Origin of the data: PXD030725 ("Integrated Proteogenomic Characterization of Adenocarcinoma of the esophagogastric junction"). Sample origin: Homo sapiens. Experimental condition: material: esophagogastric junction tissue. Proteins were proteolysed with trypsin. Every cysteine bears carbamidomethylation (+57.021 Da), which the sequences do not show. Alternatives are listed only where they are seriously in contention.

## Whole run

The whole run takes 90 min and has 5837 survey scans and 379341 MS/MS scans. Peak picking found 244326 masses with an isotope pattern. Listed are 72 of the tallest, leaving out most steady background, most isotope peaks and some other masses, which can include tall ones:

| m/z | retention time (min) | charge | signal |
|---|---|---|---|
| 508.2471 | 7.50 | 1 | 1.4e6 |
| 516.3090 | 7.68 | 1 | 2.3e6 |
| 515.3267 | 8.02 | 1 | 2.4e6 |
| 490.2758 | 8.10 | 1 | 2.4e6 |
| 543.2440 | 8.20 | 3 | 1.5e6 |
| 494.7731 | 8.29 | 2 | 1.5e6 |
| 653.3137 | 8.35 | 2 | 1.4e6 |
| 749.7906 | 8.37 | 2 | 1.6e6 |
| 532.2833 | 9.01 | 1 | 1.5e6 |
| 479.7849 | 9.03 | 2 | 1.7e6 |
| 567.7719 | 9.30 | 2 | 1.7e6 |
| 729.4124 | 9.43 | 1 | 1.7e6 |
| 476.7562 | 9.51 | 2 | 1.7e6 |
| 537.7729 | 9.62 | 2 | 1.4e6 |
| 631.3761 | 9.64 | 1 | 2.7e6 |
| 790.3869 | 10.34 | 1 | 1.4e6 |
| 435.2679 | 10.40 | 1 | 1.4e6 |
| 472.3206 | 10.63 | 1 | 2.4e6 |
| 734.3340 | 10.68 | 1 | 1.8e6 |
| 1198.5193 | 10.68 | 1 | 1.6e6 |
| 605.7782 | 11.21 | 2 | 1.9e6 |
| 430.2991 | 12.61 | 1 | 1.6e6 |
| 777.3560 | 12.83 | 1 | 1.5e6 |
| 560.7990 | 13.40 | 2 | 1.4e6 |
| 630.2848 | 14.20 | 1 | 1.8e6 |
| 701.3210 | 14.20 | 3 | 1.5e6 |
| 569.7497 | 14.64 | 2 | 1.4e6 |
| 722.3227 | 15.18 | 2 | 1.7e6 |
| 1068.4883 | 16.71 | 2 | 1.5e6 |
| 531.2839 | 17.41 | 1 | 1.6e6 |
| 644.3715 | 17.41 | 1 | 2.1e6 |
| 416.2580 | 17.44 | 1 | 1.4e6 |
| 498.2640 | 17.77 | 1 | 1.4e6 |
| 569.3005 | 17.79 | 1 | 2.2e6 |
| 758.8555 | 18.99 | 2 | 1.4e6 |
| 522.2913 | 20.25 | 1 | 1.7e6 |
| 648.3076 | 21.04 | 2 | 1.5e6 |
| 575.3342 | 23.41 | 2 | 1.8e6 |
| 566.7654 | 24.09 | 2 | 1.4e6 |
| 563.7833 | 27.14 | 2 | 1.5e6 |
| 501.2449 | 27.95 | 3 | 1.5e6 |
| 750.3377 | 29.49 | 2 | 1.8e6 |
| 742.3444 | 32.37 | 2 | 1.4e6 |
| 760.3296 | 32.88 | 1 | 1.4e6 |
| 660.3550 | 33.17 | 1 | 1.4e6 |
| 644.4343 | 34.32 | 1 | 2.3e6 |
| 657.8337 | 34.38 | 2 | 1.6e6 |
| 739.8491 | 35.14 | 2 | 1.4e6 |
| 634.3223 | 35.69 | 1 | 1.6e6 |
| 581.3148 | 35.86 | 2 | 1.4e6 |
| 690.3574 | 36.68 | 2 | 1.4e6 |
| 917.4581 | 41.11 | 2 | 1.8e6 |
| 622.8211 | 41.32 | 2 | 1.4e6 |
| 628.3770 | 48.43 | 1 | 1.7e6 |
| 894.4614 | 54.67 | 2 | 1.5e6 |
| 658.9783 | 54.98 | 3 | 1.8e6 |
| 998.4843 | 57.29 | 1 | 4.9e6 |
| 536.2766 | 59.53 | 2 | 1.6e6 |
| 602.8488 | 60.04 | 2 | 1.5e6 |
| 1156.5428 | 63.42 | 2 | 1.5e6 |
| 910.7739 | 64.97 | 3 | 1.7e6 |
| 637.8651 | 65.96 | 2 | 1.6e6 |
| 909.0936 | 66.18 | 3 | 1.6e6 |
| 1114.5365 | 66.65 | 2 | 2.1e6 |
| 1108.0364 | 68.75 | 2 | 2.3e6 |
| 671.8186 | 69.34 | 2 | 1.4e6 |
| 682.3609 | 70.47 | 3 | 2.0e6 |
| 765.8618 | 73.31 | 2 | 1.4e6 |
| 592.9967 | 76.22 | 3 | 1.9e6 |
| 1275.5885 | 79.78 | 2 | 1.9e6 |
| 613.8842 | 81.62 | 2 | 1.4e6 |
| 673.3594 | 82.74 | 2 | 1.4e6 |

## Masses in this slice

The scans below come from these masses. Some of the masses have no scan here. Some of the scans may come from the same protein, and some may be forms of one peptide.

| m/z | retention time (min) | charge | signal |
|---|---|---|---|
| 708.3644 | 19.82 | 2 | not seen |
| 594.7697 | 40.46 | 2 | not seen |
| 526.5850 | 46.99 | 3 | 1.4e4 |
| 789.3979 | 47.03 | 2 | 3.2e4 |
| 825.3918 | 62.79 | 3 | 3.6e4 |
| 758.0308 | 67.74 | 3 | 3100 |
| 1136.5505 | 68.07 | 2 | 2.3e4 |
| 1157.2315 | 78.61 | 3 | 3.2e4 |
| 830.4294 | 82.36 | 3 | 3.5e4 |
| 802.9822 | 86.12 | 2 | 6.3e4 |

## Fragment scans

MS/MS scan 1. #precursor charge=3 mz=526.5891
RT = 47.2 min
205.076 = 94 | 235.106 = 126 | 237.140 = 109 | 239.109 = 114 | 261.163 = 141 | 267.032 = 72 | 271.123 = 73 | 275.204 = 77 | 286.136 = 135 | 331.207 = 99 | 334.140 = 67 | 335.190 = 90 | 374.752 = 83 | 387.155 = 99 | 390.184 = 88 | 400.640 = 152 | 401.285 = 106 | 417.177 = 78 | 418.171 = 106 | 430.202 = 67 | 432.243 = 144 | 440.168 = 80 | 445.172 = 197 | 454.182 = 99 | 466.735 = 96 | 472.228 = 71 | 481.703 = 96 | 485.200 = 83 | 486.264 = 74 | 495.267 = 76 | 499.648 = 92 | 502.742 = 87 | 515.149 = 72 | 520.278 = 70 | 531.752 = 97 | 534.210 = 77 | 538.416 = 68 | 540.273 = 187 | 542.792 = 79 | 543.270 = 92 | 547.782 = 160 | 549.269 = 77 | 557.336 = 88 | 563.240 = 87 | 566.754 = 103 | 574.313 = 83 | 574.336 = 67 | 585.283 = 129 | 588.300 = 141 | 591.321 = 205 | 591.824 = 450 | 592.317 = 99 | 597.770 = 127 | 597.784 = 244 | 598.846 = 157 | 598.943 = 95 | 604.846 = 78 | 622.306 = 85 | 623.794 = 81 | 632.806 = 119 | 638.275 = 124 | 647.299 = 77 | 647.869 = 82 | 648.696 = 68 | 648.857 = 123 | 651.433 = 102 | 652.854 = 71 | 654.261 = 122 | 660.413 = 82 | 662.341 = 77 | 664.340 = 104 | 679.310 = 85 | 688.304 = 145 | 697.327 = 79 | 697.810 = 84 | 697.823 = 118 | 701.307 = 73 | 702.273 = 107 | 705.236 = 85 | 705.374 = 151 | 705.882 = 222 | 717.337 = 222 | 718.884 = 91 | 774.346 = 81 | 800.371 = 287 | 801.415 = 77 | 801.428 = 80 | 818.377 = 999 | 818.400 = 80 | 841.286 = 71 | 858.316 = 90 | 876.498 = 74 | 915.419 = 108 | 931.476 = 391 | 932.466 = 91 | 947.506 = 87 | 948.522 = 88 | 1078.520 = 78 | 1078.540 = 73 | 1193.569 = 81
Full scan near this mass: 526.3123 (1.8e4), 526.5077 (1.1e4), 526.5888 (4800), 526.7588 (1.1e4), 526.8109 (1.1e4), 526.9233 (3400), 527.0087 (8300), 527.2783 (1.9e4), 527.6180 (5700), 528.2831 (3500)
Peak assignments: 335.190 [y3], 717.337 [y6], 818.377 [y7], 931.476 [y8], 1078.540 [y9], 1193.569 [y10], 632.806 [y11²⁺], 697.327 [y12²⁺], 647.299 [b6], 585.283 [y5-H2O], 800.371 [y7-H2O], 623.794 [y11-H2O²⁺], 334.140 [int. ADF], 697.823 [y12²⁺ 13C]
Assignment: ALEADFLTNMHTSK
Conf.: 0.99
Alternative assignments: none in contention

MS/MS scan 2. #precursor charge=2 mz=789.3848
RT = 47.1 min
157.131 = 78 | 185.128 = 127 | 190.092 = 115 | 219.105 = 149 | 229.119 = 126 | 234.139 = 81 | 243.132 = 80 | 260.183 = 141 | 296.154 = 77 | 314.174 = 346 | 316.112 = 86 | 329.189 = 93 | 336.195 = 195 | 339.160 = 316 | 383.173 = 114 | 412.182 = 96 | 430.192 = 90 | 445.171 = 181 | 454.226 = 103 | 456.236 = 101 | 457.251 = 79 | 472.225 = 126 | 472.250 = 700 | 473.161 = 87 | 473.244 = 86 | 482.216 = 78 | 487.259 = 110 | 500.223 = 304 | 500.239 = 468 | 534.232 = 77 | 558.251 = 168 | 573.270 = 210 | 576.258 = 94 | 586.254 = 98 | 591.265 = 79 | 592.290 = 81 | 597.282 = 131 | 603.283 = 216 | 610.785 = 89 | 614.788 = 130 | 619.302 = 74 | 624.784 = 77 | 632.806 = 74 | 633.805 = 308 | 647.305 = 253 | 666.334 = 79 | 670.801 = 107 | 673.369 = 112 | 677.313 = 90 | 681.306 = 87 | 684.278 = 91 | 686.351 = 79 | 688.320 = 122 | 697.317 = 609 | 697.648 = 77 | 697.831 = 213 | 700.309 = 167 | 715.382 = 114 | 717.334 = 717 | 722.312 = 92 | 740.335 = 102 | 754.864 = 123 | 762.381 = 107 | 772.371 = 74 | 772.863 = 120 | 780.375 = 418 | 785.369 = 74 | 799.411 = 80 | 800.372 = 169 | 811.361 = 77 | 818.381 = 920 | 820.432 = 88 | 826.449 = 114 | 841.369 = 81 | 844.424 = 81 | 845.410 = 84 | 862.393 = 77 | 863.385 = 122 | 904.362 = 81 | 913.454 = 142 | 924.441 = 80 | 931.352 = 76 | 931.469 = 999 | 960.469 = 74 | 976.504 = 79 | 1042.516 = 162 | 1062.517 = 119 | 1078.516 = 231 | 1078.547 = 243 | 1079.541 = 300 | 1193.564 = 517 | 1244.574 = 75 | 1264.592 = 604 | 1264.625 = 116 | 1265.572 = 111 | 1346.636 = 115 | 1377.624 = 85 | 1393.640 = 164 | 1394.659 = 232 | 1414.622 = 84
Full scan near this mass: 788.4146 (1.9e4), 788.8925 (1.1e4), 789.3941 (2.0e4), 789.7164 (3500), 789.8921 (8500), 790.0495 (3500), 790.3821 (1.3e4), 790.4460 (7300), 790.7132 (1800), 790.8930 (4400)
Same neutral mass as scan 1, in a different charge state and at about the same time. The peaks in common include scan 1's b6, y6, y7, y8, y9, y10, y11²⁺ and y12²⁺.
Peak assignments: 472.250 [y4], 603.283 [y5], 717.334 [y6], 818.381 [y7], 931.469 [y8], 1078.547 [y9], 1193.564 [y10], 597.282 [y10²⁺], 1264.592 [y11], 632.806 [y11²⁺], 1393.640 [y12], 697.317 [y12²⁺], 185.128 [b2], 314.174 [b3], 500.239 [b5], 647.305 [b6], 586.254 [y5-NH3], 700.309 [y6-NH3], 800.372 [y7-H2O], 913.454 [y8-H2O], 688.320 [y12-H2O²⁺], 482.216 [b5-H2O], 1414.622 [b13-NH3], 157.131 [a2], 780.375 [parent-H2O²⁺], 243.132 [int. LE], 316.112 [int. EAD], 1079.541 [y9 13C]
Assignment: ALEADFLTNMHTSK
Conf.: 0.99
Alternative assignments: none in contention

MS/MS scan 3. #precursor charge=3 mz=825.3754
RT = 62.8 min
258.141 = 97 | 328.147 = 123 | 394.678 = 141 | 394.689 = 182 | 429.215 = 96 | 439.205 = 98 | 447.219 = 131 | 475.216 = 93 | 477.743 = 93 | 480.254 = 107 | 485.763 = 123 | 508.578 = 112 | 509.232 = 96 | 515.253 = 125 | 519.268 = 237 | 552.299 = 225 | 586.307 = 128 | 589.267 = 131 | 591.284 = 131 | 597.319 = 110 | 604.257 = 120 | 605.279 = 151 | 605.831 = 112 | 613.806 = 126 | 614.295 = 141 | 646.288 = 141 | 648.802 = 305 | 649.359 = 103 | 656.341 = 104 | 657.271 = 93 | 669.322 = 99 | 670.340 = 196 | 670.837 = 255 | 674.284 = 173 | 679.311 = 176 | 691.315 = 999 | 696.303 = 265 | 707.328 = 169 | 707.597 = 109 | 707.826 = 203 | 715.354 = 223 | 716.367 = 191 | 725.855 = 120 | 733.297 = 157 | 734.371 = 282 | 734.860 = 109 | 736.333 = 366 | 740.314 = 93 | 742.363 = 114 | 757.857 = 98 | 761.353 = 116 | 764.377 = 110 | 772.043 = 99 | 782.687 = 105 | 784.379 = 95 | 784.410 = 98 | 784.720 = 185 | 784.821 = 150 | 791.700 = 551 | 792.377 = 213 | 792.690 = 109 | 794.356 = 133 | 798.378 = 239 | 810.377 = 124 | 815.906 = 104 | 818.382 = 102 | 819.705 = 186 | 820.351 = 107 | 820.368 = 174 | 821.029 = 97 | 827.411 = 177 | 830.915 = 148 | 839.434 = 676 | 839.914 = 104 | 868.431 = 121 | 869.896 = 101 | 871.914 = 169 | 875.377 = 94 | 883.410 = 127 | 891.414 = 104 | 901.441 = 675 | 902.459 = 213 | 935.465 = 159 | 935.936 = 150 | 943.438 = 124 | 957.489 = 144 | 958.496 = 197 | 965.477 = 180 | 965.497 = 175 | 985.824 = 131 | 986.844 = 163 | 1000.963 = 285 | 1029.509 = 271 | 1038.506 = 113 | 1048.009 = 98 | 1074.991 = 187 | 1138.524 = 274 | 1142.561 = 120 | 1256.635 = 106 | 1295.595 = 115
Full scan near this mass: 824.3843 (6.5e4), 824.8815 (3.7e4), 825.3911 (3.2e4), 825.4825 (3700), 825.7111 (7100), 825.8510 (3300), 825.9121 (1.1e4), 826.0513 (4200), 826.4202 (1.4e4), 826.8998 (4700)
Peak assignments: 589.267 [y5], 736.333 [y6], 883.410 [y7], 1295.595 [y11], 935.936 [y16²⁺], 1138.524 [y19²⁺], 328.147 [b3], 475.216 [b4], 604.257 [b5], 733.297 [b6], 696.303 [b12²⁺], 869.896 [b15²⁺], 943.438 [b16²⁺], 447.219 [a4], 819.705 [parent-NH3³⁺]
Assignment: TPEFEEFNGKPDSLFFNDGQR
Conf.: 0.90
Alternative assignments: none in contention

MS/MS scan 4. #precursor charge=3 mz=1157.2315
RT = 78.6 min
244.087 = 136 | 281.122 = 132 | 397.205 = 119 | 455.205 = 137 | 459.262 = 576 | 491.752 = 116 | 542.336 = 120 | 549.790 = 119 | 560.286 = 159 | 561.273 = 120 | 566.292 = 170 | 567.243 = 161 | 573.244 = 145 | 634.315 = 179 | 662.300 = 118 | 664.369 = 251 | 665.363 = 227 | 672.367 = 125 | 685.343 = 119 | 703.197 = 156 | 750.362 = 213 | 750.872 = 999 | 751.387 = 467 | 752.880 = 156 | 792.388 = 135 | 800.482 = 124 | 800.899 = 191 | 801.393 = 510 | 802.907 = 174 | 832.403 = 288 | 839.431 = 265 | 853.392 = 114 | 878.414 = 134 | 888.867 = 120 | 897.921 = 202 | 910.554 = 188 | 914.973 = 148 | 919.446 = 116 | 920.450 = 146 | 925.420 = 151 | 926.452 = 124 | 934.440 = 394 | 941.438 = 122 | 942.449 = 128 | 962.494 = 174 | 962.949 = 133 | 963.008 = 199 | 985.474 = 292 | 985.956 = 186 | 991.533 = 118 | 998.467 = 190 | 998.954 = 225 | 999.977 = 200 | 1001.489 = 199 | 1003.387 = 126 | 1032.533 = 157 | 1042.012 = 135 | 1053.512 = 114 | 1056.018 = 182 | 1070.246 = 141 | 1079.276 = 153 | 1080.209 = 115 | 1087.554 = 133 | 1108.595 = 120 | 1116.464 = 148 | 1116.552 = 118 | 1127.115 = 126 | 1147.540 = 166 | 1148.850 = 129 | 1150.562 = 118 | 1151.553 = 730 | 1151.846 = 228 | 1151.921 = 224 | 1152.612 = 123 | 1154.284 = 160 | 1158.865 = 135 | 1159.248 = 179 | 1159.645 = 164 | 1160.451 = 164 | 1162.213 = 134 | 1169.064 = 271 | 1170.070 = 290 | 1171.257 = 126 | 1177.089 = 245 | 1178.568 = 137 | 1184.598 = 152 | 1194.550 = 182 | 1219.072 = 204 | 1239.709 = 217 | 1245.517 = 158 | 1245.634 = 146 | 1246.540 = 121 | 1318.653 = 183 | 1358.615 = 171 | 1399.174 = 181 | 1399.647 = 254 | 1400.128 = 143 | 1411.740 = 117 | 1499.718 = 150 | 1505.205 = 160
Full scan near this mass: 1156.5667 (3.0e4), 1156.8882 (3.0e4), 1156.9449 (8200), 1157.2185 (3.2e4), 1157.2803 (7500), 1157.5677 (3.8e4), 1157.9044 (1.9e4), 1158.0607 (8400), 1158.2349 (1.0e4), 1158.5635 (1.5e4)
Peak assignments: 491.752 [y8²⁺], 634.315 [y11²⁺], 897.921 [y16²⁺], 941.438 [y17²⁺], 998.467 [y18²⁺], 1169.064 [y21²⁺], 1318.653 [y24²⁺], 1505.205 [y27²⁺], 459.262 [b4], 672.367 [b6], 832.403 [b7], 919.446 [b8], 1032.533 [b9], 1245.634 [b11], 1150.562 [parent-H2O³⁺], 920.450 [b8 13C]
Assignment: MTLLNVCSLVNNLNSPAEETGEVHEEELVAR selected as M+2
Conf.: 0.70
Alternative assignments: LDDQSEDEALELEGPLITPGSGSIYSSPGLYSK selected as M+2 0.10; anything else 0.20
More than one sequence is compatible with the scan.

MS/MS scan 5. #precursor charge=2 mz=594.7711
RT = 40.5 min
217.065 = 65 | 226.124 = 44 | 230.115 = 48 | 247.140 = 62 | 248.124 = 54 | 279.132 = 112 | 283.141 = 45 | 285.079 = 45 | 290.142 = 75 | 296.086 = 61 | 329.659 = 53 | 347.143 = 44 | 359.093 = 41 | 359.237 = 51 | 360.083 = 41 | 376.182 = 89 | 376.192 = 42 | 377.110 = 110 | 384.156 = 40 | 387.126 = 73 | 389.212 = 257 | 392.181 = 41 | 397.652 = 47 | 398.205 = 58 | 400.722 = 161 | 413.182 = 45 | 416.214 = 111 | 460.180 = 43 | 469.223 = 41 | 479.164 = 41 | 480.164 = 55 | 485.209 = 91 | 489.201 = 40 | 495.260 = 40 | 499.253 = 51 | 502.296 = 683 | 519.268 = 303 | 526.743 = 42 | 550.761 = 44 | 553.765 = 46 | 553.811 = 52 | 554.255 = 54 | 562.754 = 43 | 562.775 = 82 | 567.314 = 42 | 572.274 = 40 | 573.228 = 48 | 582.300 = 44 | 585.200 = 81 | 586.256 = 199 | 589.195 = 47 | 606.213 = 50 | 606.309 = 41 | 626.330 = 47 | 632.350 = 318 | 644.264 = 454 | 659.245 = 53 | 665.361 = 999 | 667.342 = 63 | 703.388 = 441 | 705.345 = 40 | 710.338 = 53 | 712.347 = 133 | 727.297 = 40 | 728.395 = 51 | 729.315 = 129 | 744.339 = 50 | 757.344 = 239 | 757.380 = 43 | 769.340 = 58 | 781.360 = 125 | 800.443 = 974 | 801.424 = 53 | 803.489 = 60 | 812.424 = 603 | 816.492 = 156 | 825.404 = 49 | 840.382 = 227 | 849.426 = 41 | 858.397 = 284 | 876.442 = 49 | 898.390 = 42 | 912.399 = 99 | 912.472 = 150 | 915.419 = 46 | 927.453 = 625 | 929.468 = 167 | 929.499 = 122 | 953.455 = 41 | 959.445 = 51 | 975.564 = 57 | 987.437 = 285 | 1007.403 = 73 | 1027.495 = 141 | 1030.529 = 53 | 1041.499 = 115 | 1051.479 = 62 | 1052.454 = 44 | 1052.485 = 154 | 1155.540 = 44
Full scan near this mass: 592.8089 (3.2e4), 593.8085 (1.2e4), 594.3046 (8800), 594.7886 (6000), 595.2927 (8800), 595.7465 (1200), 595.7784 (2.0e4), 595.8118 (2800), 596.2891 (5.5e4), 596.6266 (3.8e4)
Peak assignments: 290.142 [y2], 389.212 [y3], 502.296 [y4], 665.361 [y5], 812.424 [y6], 927.453 [y7], 1041.499 [y8], 377.110 [b3], 398.205 [y6-NH3²⁺], 360.083 [b3-NH3], 460.180 [b4-CH4SO], 586.256 [parent-NH3²⁺]
Assignment: M(ox)NDFYIVDR
Conf.: 0.99
Alternative assignments: none in contention

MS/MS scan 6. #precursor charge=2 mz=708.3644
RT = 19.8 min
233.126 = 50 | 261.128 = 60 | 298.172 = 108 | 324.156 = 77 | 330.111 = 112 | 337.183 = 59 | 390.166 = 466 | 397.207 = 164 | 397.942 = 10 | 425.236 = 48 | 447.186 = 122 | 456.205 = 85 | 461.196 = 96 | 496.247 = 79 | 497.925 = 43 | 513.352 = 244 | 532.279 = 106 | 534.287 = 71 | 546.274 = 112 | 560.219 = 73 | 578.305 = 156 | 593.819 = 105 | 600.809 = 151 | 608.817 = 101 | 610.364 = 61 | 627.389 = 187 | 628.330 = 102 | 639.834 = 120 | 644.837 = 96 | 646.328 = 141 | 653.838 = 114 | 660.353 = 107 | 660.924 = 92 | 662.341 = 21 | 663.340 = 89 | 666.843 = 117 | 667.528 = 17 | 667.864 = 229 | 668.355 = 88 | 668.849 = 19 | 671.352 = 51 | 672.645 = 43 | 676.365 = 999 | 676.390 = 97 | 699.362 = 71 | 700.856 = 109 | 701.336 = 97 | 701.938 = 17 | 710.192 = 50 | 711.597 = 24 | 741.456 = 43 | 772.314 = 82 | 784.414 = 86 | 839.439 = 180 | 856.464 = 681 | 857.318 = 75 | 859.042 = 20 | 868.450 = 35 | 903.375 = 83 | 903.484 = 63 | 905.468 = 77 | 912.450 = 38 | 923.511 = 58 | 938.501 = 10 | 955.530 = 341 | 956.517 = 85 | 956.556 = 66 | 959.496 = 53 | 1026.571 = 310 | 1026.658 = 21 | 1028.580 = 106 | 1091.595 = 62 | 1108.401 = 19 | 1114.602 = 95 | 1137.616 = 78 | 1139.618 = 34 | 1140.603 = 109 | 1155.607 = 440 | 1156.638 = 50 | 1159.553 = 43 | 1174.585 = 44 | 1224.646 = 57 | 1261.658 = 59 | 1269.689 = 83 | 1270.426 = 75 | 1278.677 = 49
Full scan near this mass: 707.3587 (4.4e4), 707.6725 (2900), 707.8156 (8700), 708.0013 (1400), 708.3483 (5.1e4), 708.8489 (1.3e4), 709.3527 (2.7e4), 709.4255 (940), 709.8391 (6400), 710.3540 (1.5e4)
Peak assignments: 513.352 [y4], 627.389 [y5], 856.464 [y7], 955.530 [y8], 1026.571 [y9], 1155.607 [y10], 578.305 [y10²⁺], 261.128 [b2], 390.166 [b3], 903.375 [b8], 610.364 [y5-NH3], 839.439 [y7-NH3], 938.501 [y8-NH3], 1137.616 [y10-H2O], 397.207 [b4-CH4SO], 772.314 [b7-NH3], 676.365 [parent-CH4SO²⁺], 699.362 [parent-H2O²⁺]
Assignment: M(ox)IEAVDNNLRPK
Conf.: 0.98
Alternative assignments: none in contention

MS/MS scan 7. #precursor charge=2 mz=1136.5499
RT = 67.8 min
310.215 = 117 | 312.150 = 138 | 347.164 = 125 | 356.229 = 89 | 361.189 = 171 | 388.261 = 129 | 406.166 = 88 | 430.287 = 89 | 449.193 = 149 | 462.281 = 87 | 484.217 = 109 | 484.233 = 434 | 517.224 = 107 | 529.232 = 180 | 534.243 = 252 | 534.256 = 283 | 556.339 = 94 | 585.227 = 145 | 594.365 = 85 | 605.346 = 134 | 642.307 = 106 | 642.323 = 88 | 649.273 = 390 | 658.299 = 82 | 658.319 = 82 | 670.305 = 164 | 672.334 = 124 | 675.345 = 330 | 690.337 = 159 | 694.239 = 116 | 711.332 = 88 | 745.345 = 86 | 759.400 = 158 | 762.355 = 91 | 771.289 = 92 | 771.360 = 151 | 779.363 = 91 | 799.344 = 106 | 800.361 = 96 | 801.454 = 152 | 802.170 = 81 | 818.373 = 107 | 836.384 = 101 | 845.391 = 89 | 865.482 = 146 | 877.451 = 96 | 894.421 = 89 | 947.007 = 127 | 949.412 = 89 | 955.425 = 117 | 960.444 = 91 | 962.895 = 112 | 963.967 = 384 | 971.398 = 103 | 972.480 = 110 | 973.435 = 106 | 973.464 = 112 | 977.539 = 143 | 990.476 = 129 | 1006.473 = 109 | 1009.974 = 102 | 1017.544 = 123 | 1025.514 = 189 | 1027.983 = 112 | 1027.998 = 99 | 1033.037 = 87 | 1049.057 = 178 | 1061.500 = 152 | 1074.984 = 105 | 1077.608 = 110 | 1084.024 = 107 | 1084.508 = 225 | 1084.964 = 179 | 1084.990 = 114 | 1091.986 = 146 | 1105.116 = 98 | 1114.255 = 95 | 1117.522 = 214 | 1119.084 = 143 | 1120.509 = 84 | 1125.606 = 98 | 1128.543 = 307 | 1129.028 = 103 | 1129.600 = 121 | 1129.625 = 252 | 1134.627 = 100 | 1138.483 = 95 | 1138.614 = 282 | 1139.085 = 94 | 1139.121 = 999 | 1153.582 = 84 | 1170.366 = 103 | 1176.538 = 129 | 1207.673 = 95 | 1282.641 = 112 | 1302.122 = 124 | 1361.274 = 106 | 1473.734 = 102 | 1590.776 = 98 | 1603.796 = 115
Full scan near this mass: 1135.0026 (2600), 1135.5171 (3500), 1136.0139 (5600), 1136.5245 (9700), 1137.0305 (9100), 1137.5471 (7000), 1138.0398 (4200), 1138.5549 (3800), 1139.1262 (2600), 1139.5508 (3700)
Peak assignments: 534.256 [y5], 649.273 [y6], 762.355 [y7], 990.476 [y9], 1473.734 [y13], 347.164 [b3], 484.233 [b4], 670.305 [b5], 799.344 [b6], 1025.514 [b8], 1153.582 [b9], 1282.641 [b10], 517.224 [y5-NH3], 745.345 [y7-NH3], 972.480 [y9-H2O], 973.435 [y9-NH3], 894.421 [b7-H2O], 642.307 [a5]
Assignment: AFQHWELIQEDILDTGNDK
Conf.: 0.99
Alternative assignments: none in contention

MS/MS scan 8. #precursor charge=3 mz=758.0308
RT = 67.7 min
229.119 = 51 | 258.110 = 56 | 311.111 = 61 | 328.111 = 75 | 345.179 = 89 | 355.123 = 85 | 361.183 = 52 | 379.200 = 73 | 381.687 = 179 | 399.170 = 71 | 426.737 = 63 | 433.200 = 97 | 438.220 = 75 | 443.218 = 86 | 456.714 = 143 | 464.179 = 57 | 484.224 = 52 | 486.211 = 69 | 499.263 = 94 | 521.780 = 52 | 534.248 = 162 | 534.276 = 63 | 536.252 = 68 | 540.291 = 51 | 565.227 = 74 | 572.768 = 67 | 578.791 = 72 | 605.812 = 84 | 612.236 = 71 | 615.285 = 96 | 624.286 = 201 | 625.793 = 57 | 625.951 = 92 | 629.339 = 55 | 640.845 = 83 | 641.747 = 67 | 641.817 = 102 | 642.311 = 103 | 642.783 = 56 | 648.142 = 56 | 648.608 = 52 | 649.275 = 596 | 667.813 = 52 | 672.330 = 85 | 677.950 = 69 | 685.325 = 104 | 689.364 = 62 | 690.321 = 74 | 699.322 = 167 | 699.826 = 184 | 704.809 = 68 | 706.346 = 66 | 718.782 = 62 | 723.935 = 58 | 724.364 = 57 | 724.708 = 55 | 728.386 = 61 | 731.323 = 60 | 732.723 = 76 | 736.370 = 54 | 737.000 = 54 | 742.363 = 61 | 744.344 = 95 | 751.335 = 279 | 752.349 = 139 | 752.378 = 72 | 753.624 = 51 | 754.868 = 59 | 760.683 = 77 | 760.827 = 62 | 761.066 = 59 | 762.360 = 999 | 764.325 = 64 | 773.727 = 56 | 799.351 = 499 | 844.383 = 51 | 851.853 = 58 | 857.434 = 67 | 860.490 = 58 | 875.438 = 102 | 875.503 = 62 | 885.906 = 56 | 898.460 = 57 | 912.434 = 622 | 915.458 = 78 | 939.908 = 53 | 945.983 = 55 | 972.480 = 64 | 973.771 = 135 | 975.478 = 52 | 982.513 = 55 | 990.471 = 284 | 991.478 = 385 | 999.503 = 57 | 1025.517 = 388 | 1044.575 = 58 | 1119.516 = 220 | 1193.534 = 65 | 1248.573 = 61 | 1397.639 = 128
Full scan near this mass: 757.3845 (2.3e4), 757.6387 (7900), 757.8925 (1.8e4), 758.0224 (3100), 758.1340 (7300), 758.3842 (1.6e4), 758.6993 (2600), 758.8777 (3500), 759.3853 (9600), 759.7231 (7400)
The same neutral mass as scan 7, at another charge and at about the same time. Shared peaks include that scan's b4, b6, b8, y5, y6, y7 and y9.
Peak assignments: 433.200 [y4], 534.248 [y5], 649.275 [y6], 762.360 [y7], 381.687 [y7²⁺], 875.438 [y8], 438.220 [y8²⁺], 990.471 [y9], 1119.516 [y10], 624.286 [y11²⁺], 685.325 [y17³⁺], 484.224 [b4], 799.351 [b6], 912.434 [b7], 456.714 [b7²⁺], 1025.517 [b8], 641.817 [b10²⁺], 1397.639 [b11], 699.322 [b11²⁺], 744.344 [y7-H2O], 857.434 [y8-H2O], 972.480 [y9-H2O], 615.285 [y11-H2O²⁺], 672.330 [y12-NH3²⁺], 690.321 [b11-H2O²⁺], 752.349 [parent-NH3³⁺], 229.119 [int. DI], 699.826 [b11²⁺ 13C]
Assignment: AFQHWELIQEDILDTGNDK
Conf.: 0.99
Alternative assignments: none in contention

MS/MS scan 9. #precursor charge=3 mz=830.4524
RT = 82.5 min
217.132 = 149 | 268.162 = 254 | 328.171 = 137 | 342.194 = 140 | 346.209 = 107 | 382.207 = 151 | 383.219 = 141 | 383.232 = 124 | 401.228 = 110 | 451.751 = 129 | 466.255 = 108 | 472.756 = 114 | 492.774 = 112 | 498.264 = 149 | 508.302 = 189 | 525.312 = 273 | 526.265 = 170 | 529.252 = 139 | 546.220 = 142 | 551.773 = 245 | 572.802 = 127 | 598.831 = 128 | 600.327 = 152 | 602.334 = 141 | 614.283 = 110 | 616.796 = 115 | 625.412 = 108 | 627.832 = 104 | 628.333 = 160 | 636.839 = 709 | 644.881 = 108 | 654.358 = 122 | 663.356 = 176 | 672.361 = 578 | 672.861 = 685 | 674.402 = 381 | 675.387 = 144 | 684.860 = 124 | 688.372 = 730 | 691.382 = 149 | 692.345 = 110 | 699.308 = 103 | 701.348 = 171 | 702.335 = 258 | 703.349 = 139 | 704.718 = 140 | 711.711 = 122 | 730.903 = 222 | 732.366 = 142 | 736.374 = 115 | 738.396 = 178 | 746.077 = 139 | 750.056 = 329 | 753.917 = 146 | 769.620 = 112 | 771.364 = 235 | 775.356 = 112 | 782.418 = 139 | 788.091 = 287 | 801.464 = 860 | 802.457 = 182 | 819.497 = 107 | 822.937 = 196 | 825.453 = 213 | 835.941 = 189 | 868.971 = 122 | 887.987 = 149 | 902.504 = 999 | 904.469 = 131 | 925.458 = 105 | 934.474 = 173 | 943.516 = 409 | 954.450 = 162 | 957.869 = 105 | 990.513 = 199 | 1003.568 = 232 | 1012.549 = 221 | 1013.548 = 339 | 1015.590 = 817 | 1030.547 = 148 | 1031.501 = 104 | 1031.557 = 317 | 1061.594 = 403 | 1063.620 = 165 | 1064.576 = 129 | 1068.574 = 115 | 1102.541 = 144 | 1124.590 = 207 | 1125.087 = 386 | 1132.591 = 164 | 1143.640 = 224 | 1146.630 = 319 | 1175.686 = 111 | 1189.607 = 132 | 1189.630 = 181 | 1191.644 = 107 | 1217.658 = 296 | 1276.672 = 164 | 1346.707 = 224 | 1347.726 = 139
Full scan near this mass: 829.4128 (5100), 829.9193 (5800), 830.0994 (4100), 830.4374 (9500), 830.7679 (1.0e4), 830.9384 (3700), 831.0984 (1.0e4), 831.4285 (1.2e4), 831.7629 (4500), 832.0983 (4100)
Peak assignments: 525.312 [y4], 688.372 [y5], 801.464 [y6], 401.228 [y6²⁺], 902.504 [y7], 451.751 [y7²⁺], 1015.590 [y8], 508.302 [y8²⁺], 1146.630 [y9], 1217.658 [y10], 1346.707 [y11], 1124.590 [y20²⁺], 750.056 [y20³⁺], 943.516 [b9], 1030.547 [b10], 1143.640 [b11], 636.839 [b12²⁺], 672.361 [b13²⁺], 600.327 [y10-H2O²⁺], 1012.549 [b10-H2O], 1013.548 [b10-NH3], 627.832 [b12-H2O²⁺], 628.333 [b12-NH3²⁺], 663.356 [b13-H2O²⁺], 835.941 [b16-H2O²⁺], 672.861 [b13²⁺ 13C], 1125.087 [y20²⁺ 13C]
Assignment: KLPTALDGFSLEAMLTIYQLHK
Conf.: 0.99
Alternative assignments: none in contention

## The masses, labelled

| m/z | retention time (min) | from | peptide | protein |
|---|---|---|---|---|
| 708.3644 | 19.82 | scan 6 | M(ox)IEAVDNNLRPK | ANO6 |
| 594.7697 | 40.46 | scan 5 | M(ox)NDFYIVDR | ANO6 |
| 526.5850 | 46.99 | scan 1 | ALEADFLTNMHTSK | NTS |
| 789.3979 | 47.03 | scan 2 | ALEADFLTNMHTSK | NTS |
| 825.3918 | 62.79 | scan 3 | TPEFEEFNGKPDSLFFNDGQR | ANO6 |
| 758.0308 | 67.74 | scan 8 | AFQHWELIQEDILDTGNDK | NTS |
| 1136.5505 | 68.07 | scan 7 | AFQHWELIQEDILDTGNDK | NTS |
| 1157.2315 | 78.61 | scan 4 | MTLLNVCSLVNNLNSPAEETGEVHEEELVAR selected as M+2 (uncertain) | NTS, if the peptide is right |
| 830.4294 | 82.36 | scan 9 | KLPTALDGFSLEAMLTIYQLHK | NTS |
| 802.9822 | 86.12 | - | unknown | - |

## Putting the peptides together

- Scans 1, 2, 7, 8 and 9: 3 peptides of Neurotensin/neuromedin N (NTS, P30990). These scans cover residues 32-45, 88-109 and 115-133 of its 170 residues. Scan 4 may belong here too.
- Scans 3, 5 and 6: 3 peptides of Anoctamin-6 (ANO6, Q4KMQ2). These scans cover residues 47-67, 191-199 and 897-908 of its 910 residues.